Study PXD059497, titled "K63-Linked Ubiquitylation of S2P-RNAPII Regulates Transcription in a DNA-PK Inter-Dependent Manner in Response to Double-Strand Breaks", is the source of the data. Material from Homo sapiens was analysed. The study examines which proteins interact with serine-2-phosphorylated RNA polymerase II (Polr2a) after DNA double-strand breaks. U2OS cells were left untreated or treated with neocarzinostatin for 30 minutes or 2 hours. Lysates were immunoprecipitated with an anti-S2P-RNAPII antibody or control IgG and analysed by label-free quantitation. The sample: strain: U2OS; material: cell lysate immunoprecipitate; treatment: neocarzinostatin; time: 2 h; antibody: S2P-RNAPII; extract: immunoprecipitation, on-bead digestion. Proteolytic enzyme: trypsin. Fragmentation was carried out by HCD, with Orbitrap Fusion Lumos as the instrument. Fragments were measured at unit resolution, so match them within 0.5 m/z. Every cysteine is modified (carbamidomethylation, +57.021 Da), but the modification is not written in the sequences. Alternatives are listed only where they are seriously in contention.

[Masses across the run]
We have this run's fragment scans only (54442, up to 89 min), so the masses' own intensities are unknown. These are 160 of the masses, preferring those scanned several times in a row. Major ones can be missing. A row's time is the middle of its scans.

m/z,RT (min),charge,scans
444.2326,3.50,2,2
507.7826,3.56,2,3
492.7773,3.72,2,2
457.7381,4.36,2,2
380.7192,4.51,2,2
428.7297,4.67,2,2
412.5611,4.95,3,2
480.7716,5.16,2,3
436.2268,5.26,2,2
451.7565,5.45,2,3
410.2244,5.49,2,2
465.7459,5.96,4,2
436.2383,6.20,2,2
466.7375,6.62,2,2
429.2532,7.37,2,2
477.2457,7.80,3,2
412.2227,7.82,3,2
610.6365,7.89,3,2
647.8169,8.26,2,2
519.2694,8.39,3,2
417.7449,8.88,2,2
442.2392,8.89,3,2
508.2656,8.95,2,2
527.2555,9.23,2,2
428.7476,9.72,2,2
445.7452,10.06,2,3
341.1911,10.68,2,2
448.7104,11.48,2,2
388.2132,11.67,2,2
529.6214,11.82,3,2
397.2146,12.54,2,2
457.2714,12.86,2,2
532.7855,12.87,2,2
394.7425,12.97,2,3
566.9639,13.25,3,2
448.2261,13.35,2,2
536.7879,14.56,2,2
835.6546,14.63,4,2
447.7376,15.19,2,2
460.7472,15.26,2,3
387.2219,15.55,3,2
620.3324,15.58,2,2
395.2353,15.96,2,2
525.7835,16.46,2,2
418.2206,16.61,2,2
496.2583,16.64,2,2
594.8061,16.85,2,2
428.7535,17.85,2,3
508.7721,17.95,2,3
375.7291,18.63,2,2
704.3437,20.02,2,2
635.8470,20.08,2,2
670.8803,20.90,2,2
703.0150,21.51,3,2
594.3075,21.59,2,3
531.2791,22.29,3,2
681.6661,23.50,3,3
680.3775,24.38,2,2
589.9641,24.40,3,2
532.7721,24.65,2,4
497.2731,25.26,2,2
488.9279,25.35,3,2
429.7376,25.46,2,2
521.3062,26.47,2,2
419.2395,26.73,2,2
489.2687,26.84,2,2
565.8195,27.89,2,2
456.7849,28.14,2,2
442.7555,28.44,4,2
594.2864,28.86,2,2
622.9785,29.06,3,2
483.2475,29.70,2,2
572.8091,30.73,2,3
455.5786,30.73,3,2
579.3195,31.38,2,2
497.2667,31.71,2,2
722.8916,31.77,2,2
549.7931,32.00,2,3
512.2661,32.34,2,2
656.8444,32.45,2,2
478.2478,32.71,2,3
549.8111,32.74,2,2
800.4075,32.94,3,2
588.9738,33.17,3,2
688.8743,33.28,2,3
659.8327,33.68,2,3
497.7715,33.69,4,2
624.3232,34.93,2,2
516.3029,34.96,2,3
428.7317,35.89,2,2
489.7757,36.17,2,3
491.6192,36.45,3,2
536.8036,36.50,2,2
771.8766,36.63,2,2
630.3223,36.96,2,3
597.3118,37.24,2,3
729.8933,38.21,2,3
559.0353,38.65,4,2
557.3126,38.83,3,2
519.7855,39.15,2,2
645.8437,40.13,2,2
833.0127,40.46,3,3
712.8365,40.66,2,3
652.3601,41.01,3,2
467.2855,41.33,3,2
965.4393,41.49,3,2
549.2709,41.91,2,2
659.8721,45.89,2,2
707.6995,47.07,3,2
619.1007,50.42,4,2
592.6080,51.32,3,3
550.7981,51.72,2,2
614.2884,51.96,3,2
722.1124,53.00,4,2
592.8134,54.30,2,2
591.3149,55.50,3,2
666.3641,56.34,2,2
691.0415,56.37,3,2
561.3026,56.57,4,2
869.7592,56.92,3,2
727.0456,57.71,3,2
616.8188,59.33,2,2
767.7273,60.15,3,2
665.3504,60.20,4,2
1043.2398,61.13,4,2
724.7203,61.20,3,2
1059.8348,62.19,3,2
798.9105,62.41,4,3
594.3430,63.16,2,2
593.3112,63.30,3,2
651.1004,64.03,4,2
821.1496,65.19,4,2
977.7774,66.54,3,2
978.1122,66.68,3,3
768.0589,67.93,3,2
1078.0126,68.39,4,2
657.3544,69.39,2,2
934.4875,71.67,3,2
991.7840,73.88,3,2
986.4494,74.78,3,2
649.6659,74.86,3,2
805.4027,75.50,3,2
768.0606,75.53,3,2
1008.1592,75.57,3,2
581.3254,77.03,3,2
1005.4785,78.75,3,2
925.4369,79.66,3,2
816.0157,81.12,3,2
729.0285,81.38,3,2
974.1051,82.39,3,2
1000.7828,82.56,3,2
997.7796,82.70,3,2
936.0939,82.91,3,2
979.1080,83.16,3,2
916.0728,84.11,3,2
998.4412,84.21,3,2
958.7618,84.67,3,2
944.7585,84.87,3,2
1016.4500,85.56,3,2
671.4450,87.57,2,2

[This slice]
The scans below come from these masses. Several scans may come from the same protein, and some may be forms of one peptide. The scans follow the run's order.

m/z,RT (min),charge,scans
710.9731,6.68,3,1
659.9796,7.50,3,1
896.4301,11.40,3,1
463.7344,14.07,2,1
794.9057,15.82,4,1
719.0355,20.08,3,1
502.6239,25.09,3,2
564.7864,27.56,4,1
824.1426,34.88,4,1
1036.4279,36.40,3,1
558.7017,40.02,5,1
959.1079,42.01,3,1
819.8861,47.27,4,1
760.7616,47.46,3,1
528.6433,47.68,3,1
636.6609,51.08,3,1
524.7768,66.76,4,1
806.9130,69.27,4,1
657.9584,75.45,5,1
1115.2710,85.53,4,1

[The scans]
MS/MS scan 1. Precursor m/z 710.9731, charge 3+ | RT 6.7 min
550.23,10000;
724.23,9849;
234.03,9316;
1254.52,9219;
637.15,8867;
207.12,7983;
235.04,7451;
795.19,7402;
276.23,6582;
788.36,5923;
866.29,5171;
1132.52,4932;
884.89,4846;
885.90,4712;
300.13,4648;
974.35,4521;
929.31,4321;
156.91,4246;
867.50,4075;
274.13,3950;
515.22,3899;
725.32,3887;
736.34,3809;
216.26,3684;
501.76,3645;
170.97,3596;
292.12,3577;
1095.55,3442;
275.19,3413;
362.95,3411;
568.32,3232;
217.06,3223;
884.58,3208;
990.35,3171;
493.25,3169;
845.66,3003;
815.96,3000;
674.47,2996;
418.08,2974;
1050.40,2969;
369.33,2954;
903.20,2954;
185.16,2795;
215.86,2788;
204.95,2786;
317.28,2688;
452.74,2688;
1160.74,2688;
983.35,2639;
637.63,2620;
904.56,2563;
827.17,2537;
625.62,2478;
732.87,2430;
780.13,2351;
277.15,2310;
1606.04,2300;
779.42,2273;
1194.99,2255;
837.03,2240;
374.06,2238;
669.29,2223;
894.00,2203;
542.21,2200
Peptide: AGFSPDSSKADSDAASSGGSDSK (90%)
From: Mediator of RNA polymerase II transcription subunit 26 (MED26, O95402)
Fragment ions:
234.03 y2
276.23 b3
362.95 b4
418.08 y4-H2O
493.25 y5
550.23 y6
637.15 y7
724.23 y8
725.32 y8 M+1
795.19 y9
827.17 y18-H2O++
866.29 y10
884.89 y19++
1050.40 y12-H2O
1254.52 y14

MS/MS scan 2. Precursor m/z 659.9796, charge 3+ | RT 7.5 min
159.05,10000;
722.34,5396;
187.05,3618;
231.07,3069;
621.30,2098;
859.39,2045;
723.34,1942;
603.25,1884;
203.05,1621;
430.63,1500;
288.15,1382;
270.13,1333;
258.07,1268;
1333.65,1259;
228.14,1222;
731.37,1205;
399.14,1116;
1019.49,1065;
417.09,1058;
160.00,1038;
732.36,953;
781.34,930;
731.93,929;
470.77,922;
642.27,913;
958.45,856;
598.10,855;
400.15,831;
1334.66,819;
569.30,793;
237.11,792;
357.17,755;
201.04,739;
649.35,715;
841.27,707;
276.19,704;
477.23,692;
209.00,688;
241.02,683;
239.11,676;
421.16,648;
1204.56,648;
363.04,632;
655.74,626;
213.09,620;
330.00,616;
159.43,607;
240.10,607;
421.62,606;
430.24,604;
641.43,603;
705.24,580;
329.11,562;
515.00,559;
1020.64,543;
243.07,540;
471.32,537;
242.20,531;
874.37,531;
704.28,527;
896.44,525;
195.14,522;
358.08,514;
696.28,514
Peptide: SVTEVKEMDVHTGSNSEK as its M+1 isotope (99%)
From: RE1-silencing transcription factor (REST, Q13127)
Fragment ions:
159.05 a2
187.05 b2
239.11 y4++
258.07 y2-H2O
270.13 b3-H2O
276.19 y2
288.15 b3
399.14 b4-H2O
417.09 b4
430.24 y8++
470.77 y9-H2O++
477.23 y4
603.25 y6-H2O or y11++
621.30 y6
704.28 y7-H2O
705.24 y7-NH3
722.34 y7
723.34 y7 M+1
731.37 y13++
781.34 y14++
859.39 y8
958.45 y9
1019.49 b9
1020.64 b9 M+1
1204.56 y11
1333.65 y12
1334.66 y12 M+1

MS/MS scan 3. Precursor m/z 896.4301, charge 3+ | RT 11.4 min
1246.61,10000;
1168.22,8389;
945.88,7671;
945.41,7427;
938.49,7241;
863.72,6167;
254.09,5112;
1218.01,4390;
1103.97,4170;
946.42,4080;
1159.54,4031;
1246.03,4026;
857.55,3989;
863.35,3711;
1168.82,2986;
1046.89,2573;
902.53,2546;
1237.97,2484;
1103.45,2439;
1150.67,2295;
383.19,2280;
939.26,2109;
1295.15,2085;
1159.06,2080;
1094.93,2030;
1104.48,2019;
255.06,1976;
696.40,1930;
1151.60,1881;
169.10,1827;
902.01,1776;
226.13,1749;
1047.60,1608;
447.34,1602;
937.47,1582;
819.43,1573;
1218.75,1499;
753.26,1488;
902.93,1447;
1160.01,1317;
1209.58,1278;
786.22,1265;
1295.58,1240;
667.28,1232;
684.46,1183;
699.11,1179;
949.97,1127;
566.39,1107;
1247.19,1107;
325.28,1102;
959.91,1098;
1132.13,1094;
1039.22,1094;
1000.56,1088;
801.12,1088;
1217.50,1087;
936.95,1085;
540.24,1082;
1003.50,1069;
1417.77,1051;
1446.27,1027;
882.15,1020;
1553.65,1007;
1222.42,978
Peptide: VPGVENSDSPAQREAPDGQGPGPQAAR (90%)
From: Isoform 3 of Protein phosphatase 1 regulatory subunit 12C (PPP1R12C, Q9BZL4-3) (or a close relative)
Fragment ions:
169.10 a2
226.13 a3
254.09 b3
325.28 a4
696.40 y7
753.26 y8
863.72 y26+++
902.01 y18++
938.49 y10
945.88 y19++
1046.89 y21++
1103.97 y22++
1150.67 y12
1151.60 y12 M+1
1159.06 y23-H2O++
1168.22 y23++
1218.01 y24++
1246.03 y25++

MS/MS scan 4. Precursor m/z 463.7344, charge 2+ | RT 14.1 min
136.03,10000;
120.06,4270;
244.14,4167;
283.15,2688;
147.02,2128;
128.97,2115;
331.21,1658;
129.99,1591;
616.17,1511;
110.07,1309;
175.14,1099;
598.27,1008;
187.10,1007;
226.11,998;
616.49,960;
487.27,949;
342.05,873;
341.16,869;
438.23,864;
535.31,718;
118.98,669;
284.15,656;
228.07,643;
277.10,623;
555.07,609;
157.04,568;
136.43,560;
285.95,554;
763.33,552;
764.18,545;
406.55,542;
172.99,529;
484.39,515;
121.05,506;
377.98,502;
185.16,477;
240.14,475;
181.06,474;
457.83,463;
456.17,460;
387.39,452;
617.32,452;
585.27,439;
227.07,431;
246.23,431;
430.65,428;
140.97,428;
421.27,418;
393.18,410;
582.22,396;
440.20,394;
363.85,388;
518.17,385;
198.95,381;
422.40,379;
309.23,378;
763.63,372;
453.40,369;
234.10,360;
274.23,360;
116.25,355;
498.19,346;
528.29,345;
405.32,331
Peptide: YFEGVSPK (99%)
From: DNA-dependent protein kinase catalytic subunit (PRKDC, P78527)
Fragment ions:
120.06 imm(F)
128.97 y1-H2O
147.02 y1
226.11 y2-H2O
244.14 y2
283.15 a2
331.21 y3
440.20 b3
487.27 y5
598.27 y6-H2O
616.17 y6

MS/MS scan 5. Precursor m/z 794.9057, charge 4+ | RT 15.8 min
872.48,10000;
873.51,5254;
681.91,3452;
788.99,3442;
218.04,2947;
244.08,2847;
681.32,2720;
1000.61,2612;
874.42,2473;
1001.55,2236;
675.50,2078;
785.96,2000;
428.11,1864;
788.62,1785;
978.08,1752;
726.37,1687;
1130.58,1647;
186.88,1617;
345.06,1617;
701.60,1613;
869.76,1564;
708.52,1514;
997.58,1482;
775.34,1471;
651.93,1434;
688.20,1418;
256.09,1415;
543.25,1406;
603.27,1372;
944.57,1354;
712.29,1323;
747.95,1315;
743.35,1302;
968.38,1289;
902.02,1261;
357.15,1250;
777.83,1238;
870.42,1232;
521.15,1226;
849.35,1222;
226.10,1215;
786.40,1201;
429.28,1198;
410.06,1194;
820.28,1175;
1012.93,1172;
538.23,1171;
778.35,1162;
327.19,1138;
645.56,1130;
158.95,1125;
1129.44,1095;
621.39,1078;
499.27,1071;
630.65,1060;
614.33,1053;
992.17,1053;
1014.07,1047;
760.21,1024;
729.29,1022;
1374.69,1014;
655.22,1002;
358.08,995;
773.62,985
Peptide: not identified

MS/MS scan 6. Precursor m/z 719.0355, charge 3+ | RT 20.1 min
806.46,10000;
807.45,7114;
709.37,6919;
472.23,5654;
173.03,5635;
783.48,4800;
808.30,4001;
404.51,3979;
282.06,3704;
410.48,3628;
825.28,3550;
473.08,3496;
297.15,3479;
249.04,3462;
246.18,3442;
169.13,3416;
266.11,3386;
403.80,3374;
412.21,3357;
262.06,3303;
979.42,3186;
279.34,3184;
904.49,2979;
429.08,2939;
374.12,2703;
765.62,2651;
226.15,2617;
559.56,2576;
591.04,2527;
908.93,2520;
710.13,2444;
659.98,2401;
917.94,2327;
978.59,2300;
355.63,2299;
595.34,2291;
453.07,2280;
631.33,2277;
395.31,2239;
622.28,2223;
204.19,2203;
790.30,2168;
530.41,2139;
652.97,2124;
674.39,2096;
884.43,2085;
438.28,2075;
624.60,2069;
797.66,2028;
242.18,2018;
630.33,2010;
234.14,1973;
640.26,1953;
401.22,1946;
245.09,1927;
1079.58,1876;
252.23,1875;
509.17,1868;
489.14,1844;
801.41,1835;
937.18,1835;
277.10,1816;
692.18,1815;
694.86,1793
Peptide: KPALFPEPAKTAPPAS[+79.9663]PEAR (95%)
From: Chromosome alignment-maintaining phosphoprotein 1 (CHAMP1, Q96JM3)
Fragment ions:
226.15 b2
246.18 y2
279.34 b5++
297.15 b3
410.48 b4
472.23 y4
591.04 b11++
622.28 y5-NH3
709.37 y7-H3PO4
783.48 b7
790.30 y7-NH3
806.46 y8-H3PO4
904.49 y8
978.59 y10-H3PO4
1079.58 b10

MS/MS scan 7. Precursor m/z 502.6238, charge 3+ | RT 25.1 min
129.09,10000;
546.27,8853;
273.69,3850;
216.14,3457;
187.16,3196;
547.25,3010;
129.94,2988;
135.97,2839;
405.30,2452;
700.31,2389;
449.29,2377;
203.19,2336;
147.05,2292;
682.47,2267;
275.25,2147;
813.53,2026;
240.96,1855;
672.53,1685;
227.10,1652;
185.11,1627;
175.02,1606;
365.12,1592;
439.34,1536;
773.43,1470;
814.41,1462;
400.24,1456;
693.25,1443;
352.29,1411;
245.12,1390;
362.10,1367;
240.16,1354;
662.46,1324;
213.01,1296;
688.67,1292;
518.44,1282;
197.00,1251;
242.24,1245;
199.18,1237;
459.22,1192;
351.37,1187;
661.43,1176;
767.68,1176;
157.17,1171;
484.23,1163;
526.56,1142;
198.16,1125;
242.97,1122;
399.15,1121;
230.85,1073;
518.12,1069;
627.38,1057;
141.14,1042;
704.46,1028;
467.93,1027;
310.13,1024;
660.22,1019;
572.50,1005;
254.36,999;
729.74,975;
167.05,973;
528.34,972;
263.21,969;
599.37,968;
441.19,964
Peptide: KLLEDTLFPSSKK (99%)
From: Chromosome alignment-maintaining phosphoprotein 1 (CHAMP1, Q96JM3)
Fragment ions:
129.09 y1-H2O
147.05 y1
242.24 b2
273.69 y5++
275.25 y2
362.10 y3
449.29 y4
484.23 b4
528.34 y5-H2O
546.27 y5
547.25 y5 M+1
599.37 b5
693.25 y6
700.31 b6
813.53 b7

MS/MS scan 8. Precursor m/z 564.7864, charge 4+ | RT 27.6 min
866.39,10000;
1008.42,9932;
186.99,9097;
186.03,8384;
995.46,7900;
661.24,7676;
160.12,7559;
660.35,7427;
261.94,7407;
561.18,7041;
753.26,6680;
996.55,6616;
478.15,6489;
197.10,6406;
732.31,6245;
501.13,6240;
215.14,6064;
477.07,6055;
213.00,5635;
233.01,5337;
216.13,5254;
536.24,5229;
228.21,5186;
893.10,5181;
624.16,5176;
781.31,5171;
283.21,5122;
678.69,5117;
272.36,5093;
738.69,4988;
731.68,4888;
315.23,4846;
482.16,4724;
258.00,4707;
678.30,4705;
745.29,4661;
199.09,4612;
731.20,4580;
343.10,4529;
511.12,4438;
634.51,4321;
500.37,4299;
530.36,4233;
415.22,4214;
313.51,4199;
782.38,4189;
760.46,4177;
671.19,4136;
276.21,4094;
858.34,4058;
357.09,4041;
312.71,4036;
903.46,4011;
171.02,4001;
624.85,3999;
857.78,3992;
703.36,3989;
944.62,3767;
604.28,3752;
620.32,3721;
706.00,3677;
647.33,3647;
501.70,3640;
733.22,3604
Peptide: AAVDGKEMVTMKELEFSKDK (99%)
From: ATP-dependent zinc metalloprotease YME1L1 (YME1L1, Q96TA2)
Fragment ions:
261.94 y2
357.09 b4
477.07 y4
501.70 b10++
624.16 y5
671.19 b7
678.69 y11++
753.26 y6
857.78 y14++
866.39 y7
995.46 y8

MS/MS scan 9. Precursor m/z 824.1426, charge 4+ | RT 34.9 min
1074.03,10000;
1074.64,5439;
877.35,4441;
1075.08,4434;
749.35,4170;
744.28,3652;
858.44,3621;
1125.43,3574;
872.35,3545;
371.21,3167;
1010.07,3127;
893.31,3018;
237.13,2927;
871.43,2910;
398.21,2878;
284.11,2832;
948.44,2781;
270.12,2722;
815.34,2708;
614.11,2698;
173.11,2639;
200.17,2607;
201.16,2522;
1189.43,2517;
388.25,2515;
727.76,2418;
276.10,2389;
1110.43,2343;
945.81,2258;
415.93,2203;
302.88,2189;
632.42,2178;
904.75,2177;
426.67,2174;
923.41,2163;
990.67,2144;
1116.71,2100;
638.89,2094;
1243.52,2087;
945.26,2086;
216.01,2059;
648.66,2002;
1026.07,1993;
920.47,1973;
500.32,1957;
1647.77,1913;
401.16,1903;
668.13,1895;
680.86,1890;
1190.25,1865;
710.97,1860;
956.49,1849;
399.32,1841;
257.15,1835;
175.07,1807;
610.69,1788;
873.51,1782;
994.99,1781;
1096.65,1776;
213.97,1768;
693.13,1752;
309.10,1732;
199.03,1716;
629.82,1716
Peptide: QSSLLSSSGAQTPGAHHFMSEYLKQEESTR (90%)
From: Mediator of RNA polymerase II transcription subunit 26 (MED26, O95402)
Fragment ions:
175.07 y1
199.03 b2-NH3
216.01 b2
276.10 y2
388.25 a4
398.21 b4-H2O
749.35 y6
877.35 y7
893.31 y14++ or y24+++
990.67 y8
1074.03 y18++
1647.77 y13

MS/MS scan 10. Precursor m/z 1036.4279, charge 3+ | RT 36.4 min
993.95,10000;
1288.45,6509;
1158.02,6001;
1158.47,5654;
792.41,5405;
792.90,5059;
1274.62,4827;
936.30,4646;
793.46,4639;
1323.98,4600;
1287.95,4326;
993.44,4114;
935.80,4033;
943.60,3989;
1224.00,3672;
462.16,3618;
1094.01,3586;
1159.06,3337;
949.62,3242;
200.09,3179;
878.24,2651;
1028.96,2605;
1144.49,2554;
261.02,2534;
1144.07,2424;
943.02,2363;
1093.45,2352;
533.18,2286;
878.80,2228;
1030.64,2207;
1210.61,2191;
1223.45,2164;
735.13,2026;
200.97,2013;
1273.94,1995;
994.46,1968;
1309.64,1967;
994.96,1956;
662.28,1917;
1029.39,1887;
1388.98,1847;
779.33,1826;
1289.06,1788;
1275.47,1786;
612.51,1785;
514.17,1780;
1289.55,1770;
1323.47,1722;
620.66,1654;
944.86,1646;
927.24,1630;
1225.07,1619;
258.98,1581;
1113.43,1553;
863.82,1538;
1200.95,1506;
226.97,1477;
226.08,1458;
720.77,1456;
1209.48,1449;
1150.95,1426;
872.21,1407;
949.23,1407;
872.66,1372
Peptide: [-17.0265]-QMERLERENAEVDGDDDAEEMEAKAED (90%)
From: Eukaryotic translation initiation factor 2 subunit 1 (EIF2S1, P05198)
Fragment ions:
226.08 b2-NH3
462.16 y4
533.18 y5
620.66 b10++
662.28 y6
735.13 b12++
792.41 b13++
878.24 b15++
936.30 b16++
949.23 b25+++
993.44 b17++
1028.96 b18++
1030.64 precursor-H2O+++
1093.45 b19++
1158.02 b20++
1223.45 b21++ or b10-NH3
1288.45 b22++
1323.98 b23++

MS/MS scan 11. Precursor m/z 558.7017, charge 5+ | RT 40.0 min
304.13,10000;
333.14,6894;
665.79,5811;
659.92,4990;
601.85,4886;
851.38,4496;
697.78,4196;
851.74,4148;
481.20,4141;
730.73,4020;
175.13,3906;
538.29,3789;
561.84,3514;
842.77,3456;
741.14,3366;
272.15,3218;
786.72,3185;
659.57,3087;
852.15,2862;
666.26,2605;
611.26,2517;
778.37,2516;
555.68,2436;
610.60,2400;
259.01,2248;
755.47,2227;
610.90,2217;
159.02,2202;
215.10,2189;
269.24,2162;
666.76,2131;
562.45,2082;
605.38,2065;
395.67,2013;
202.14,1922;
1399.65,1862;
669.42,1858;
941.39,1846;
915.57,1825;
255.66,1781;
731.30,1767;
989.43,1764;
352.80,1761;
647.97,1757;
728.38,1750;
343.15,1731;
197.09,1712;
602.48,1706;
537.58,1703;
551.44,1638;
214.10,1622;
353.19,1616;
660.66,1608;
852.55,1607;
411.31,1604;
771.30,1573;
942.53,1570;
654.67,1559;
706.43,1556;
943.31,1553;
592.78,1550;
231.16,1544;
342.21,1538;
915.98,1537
Peptide: QVSSLSSGVIQEALATN[+0.9840]MKLKQDIAR as its M+1 isotope (25%); Q[+0.9840]VSSLSSGVIQEALATNMKLKQDIAR as its M+1 isotope (15%); QVSSLSSGVIQ[+0.9840]EALATNMKLKQDIAR as its M+1 isotope (10%)
From: Microtubule-actin cross-linking factor 1, isoforms 1/2/3/4/5 (MACF1, Q9UPN3), if the peptide is right
Fragment ions (top candidate):
175.13 y1
601.85 y5 or b6
610.90 y16+++
659.92 y11++
786.72 b16++
851.74 y15++
915.98 y16++
941.39 b10-NH3
1399.65 b14

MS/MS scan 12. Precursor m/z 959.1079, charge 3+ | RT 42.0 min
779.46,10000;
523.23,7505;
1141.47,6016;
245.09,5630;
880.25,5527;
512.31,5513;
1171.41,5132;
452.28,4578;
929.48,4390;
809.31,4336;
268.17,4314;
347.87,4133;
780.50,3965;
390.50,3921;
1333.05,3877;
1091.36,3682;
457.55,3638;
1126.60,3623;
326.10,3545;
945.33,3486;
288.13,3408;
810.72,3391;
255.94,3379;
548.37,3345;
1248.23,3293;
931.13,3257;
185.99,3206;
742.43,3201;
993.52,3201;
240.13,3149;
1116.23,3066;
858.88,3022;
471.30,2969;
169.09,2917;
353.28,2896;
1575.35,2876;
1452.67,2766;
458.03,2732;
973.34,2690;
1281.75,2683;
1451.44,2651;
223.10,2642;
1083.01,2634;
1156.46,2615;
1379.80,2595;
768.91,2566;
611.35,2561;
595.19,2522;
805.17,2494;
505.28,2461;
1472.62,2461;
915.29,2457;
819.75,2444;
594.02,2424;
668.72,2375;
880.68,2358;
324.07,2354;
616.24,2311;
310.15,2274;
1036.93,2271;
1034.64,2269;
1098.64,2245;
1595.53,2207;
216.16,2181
Peptide: no reliable match

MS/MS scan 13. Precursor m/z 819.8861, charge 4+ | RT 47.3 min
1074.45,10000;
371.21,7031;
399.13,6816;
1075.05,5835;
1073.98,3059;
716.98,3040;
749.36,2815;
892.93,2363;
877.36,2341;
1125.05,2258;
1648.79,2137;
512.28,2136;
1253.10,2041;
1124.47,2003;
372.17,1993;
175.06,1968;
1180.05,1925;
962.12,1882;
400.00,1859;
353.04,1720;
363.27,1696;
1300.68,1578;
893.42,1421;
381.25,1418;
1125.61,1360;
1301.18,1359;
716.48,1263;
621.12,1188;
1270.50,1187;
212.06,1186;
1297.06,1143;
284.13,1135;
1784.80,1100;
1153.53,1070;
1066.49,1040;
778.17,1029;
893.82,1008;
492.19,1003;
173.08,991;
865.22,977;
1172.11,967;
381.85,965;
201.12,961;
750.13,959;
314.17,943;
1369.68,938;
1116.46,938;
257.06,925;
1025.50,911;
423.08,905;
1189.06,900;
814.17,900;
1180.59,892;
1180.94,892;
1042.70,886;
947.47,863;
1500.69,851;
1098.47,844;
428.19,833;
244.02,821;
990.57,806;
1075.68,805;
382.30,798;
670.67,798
Compared with scan 9, the neutral mass is about 17.03 Da lighter. The peaks in common include scan 9's y1, y6, y7, y8 and y18++.
Peptide: [-17.0265]-QSSLLSSSGAQTPGAHHFMSEYLKQEESTR (99%)
From: Mediator of RNA polymerase II transcription subunit 26 (MED26, O95402)
Fragment ions:
175.06 y1
363.27 y3
371.21 a4
381.25 b4-H2O
399.13 b4
400.00 b4 M+1
492.19 y4
512.28 b5
621.12 y5
716.48 y18+++
749.36 y6
877.36 y7
892.93 y14++
990.57 y8
1025.50 y17++
1074.45 y18++
1124.47 y19++
1153.53 y9
1369.68 y11
1500.69 y12
1784.80 y14

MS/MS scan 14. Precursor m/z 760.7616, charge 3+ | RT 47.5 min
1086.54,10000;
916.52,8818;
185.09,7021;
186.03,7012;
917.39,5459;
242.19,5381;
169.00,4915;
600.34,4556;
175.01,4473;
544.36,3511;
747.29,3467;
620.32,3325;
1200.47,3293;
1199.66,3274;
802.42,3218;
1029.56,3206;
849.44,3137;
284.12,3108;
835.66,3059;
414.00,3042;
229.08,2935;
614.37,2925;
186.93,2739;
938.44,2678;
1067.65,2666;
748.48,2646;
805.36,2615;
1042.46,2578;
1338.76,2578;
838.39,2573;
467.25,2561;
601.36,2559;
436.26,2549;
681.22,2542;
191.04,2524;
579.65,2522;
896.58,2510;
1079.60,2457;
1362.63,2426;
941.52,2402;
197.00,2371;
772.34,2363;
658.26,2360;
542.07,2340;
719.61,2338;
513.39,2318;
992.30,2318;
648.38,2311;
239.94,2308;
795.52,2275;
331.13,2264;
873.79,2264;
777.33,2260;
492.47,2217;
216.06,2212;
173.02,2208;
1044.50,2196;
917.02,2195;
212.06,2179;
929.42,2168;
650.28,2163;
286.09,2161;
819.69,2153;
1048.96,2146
Peptide: IALKSGYGKYLGINSDGLVVGR (99%)
From: Protein FRG1 (FRG1, Q14331)
Fragment ions:
175.01 y1
185.09 b2
331.13 y3
513.39 b5
600.34 y6
772.34 b8-H2O
802.42 y8
916.52 y9
917.02 b18-H2O++
992.30 y19++
1029.56 y10
1044.50 b21-H2O++
1048.96 y20++
1086.54 y11
1199.66 y12
1362.63 y13

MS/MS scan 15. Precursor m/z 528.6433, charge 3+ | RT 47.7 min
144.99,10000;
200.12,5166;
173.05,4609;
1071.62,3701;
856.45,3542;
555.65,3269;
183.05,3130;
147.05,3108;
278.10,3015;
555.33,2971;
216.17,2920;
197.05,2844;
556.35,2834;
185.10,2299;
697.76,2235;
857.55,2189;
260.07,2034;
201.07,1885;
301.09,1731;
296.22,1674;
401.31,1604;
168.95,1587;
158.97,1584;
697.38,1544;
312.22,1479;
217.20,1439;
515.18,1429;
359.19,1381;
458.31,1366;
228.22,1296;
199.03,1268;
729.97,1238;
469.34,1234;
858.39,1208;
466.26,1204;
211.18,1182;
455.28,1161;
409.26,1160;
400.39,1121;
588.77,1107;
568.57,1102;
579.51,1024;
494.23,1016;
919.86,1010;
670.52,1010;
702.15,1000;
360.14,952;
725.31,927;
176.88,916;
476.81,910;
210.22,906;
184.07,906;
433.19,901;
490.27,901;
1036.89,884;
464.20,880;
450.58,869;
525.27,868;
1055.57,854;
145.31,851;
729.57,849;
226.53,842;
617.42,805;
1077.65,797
Peptide: TAQVLSKWDPVVLK (99%)
From: U3 small nucleolar RNA-associated protein 14 homolog A (UTP14A, Q9BVJ6)
Fragment ions:
144.99 a2
147.05 y1
158.97 imm(W)
173.05 b2
260.07 y2
278.10 y5++
301.09 b3
359.19 y3
458.31 y4
515.18 b9++
555.33 y5
670.52 y6
856.45 y7
857.55 y7 M+1
1071.62 y9

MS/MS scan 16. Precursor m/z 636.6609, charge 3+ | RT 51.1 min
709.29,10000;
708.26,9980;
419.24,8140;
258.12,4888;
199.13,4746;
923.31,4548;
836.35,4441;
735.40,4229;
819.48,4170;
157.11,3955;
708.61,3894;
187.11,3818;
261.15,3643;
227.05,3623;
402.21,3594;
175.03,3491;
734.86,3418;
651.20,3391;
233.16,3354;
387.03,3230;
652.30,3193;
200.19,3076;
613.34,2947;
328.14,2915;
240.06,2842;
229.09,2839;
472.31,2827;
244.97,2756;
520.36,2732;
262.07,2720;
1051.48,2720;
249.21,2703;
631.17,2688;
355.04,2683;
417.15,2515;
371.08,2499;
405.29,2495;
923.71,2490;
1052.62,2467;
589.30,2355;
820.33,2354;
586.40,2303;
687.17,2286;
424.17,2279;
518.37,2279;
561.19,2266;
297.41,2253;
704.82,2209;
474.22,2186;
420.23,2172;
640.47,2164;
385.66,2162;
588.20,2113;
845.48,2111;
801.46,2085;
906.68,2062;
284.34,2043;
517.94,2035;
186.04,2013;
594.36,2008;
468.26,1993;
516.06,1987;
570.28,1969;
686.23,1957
Peptide: EKFILPEGASQGMTPFR (99%)
From: Microtubule-actin cross-linking factor 1, isoforms 1/2/3/4/5 (MACF1, Q9UPN3)
Fragment ions:
157.11 y1-H2O
175.03 y1
240.06 b2-H2O
258.12 b2
405.29 b3
419.24 y3
420.23 y3 M+1
518.37 b4
520.36 y4
613.34 b5-H2O
651.20 y5
708.26 y6
836.35 y7
923.31 y8
1051.48 y10

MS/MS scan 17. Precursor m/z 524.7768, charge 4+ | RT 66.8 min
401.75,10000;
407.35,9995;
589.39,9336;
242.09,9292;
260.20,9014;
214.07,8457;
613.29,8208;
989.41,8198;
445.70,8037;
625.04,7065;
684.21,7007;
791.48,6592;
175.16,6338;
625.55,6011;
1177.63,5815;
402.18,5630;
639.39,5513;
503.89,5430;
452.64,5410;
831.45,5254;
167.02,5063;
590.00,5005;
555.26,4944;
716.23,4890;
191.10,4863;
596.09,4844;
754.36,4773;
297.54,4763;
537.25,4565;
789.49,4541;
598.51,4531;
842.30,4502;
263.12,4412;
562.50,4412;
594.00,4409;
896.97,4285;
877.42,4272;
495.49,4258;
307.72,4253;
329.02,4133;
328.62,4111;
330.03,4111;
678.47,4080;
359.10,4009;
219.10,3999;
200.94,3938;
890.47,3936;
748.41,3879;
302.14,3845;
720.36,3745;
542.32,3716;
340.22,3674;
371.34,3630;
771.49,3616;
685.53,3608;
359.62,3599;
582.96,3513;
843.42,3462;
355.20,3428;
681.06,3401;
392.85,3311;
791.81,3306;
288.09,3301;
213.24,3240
Peptide: QMIKEAFAGDDVIRDFLK (90%)
From: U3 small nucleolar RNA-associated protein 14 homolog A (UTP14A, Q9BVJ6) (or a close relative)
Fragment ions:
260.20 y2
407.35 y3
589.39 y10++
625.04 y11++
678.47 y5
791.48 y6
890.47 y7
1177.63 y10

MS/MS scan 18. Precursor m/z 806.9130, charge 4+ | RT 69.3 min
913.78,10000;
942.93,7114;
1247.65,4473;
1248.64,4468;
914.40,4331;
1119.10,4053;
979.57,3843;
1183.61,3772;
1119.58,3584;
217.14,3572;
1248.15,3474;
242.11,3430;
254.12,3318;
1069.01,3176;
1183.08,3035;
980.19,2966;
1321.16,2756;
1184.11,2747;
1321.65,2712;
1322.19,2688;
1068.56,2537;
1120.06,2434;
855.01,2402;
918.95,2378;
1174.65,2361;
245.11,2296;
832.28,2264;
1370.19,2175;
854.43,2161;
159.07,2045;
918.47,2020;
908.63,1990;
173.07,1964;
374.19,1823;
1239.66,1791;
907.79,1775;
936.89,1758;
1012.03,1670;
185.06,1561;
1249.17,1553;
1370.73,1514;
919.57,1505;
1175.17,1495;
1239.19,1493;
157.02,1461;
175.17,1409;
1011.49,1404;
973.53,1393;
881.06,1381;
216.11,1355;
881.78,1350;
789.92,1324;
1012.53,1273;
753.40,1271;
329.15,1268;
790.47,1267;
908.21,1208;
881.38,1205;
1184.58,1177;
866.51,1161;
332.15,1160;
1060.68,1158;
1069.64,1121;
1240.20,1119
Peptide: ASLQSPFEQTNWKELSRNEIIQSYLSR (99%)
From: Mediator of RNA polymerase II transcription subunit 26 (MED26, O95402)
Fragment ions:
157.02 y1-H2O
175.17 y1
245.11 y2-NH3
254.12 b3-H2O
753.40 y6
789.92 y13++
832.28 y20+++ or a8
854.43 y14++
866.51 y7
881.38 y21+++
913.78 y22+++
918.95 y15++
942.93 y23+++
979.57 y8
1011.49 y16++
1069.01 y17++
1119.10 y18++
1183.61 y19++
1247.65 y20++
1321.16 y21++
1370.19 y22++

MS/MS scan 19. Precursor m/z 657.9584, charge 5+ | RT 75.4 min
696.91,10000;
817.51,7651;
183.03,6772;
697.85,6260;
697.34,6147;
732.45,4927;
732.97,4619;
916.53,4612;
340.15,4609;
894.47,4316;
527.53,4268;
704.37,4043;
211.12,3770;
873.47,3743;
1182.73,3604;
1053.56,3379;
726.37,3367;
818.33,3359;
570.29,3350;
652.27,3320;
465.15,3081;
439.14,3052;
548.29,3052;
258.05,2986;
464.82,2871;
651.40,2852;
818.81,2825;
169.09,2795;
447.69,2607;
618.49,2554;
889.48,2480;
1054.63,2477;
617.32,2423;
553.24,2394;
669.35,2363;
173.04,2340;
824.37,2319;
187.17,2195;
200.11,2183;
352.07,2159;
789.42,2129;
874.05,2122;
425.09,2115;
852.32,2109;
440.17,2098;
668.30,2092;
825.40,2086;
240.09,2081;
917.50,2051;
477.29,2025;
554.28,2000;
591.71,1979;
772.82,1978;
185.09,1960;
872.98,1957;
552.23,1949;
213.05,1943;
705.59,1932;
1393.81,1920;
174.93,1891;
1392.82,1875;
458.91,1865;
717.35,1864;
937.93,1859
Peptide: QAEQLVFPLEKEEPAIAPIEHVLSGWKAR (99%)
From: U3 small nucleolar RNA-associated protein 14 homolog A (UTP14A, Q9BVJ6)
Fragment ions:
183.03 b2-NH3
200.11 b2
458.91 y8++
527.53 y9++
552.23 b5-H2O
553.24 b5-NH3
570.29 b5
617.32 y5
651.40 b6-H2O
669.35 b6
696.91 y12++
704.37 y6
732.45 y13++
789.42 y14++
817.51 y7
818.33 y7 M+1
824.37 y15++ or y22+++
872.98 y16++
916.53 y8
917.50 y8 M+1
937.93 y17++ or y25-H2O+++
1053.56 y9
1054.63 y9 M+1
1182.73 y10
1392.82 y12
1393.81 y12 M+1

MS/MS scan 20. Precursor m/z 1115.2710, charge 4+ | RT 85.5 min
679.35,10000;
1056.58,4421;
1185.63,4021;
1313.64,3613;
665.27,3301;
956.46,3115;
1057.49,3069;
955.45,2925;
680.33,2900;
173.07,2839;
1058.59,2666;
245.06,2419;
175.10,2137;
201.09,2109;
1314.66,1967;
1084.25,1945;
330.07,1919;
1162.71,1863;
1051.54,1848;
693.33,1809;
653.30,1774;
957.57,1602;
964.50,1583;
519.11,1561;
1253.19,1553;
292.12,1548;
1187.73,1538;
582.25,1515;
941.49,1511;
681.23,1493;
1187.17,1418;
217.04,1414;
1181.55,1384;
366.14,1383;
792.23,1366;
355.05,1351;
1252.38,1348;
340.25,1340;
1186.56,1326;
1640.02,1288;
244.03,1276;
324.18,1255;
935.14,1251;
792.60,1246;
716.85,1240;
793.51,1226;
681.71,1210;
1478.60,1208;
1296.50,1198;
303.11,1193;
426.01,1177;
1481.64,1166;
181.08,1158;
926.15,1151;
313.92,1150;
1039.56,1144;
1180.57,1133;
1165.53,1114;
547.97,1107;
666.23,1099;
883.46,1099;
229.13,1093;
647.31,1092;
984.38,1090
Peptide: SLEYCSTASIDSENPPDLNKIWSEPFYQETYLPYMIR as its M+1 isotope (85%)
From: DNA-dependent protein kinase catalytic subunit (PRKDC, P78527)
Fragment ions:
173.07 a2
175.10 y1
201.09 b2
330.07 b3
340.25 y5++
582.25 y4
653.30 b5
679.35 y5
680.33 y5 M+1
935.14 y22+++
955.45 y7
1039.56 y8-NH3
1056.58 y8
1057.49 y8 M+1
1185.63 y9
1186.56 y9 M+1
1296.50 b12-H2O or y20++
1313.64 y10
1314.66 y10 M+1

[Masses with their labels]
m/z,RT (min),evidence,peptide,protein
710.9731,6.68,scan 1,AGFSPDSSKADSDAASSGGSDSK,MED26
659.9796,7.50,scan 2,SVTEVKEMDVHTGSNSEK as its M+1 isotope,REST
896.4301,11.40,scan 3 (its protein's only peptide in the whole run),VPGVENSDSPAQREAPDGQGPGPQAAR,PPP1R12C (or a close relative) (rests on one peptide)
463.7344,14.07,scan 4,YFEGVSPK,PRKDC
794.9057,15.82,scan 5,unknown,-
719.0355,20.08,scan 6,KPALFPEPAKTAPPAS[+79.9663]PEAR,CHAMP1
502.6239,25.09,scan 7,KLLEDTLFPSSKK,CHAMP1
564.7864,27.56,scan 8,AAVDGKEMVTMKELEFSKDK,YME1L1
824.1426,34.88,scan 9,QSSLLSSSGAQTPGAHHFMSEYLKQEESTR,MED26
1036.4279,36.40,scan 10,[-17.0265]-QMERLERENAEVDGDDDAEEMEAKAED,EIF2S1
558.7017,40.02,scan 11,QVSSLSSGVIQEALATN[+0.9840]MKLKQDIAR as its M+1 isotope (only a guess),"MACF1, if the peptide is right"
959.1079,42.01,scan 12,unknown,-
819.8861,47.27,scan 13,[-17.0265]-QSSLLSSSGAQTPGAHHFMSEYLKQEESTR,MED26
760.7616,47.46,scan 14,IALKSGYGKYLGINSDGLVVGR,FRG1
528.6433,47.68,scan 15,TAQVLSKWDPVVLK,UTP14A
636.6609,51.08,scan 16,EKFILPEGASQGMTPFR,MACF1
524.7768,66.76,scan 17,QMIKEAFAGDDVIRDFLK,UTP14A (or a close relative)
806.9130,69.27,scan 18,ASLQSPFEQTNWKELSRNEIIQSYLSR,MED26
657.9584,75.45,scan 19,QAEQLVFPLEKEEPAIAPIEHVLSGWKAR,UTP14A
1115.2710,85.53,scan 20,SLEYCSTASIDSENPPDLNKIWSEPFYQETYLPYMIR as its M+1 isotope,PRKDC

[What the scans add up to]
- Scans 1, 9, 13 and 18: 3 peptides of Mediator of RNA polymerase II transcription subunit 26 (MED26, O95402). These scans cover residues 370-392 and 466-522 of its 600 residues.
- Scans 4 and 20: 2 peptides of DNA-dependent protein kinase catalytic subunit (PRKDC, P78527). These scans cover residues 682-689 and 3010-3046 of its 4128 residues.
- Scans 6 and 7: 2 peptides of Chromosome alignment-maintaining phosphoprotein 1 (CHAMP1, Q96JM3). These scans cover residues 527-546 and 606-618 of its 812 residues.
- Scans 15, 17 and 19: 3 peptides of U3 small nucleolar RNA-associated protein 14 homolog A (UTP14A, Q9BVJ6). These scans cover residues 137-150, 153-181 and 593-610 of its 771 residues. 1 of the peptides could also come from a close relative.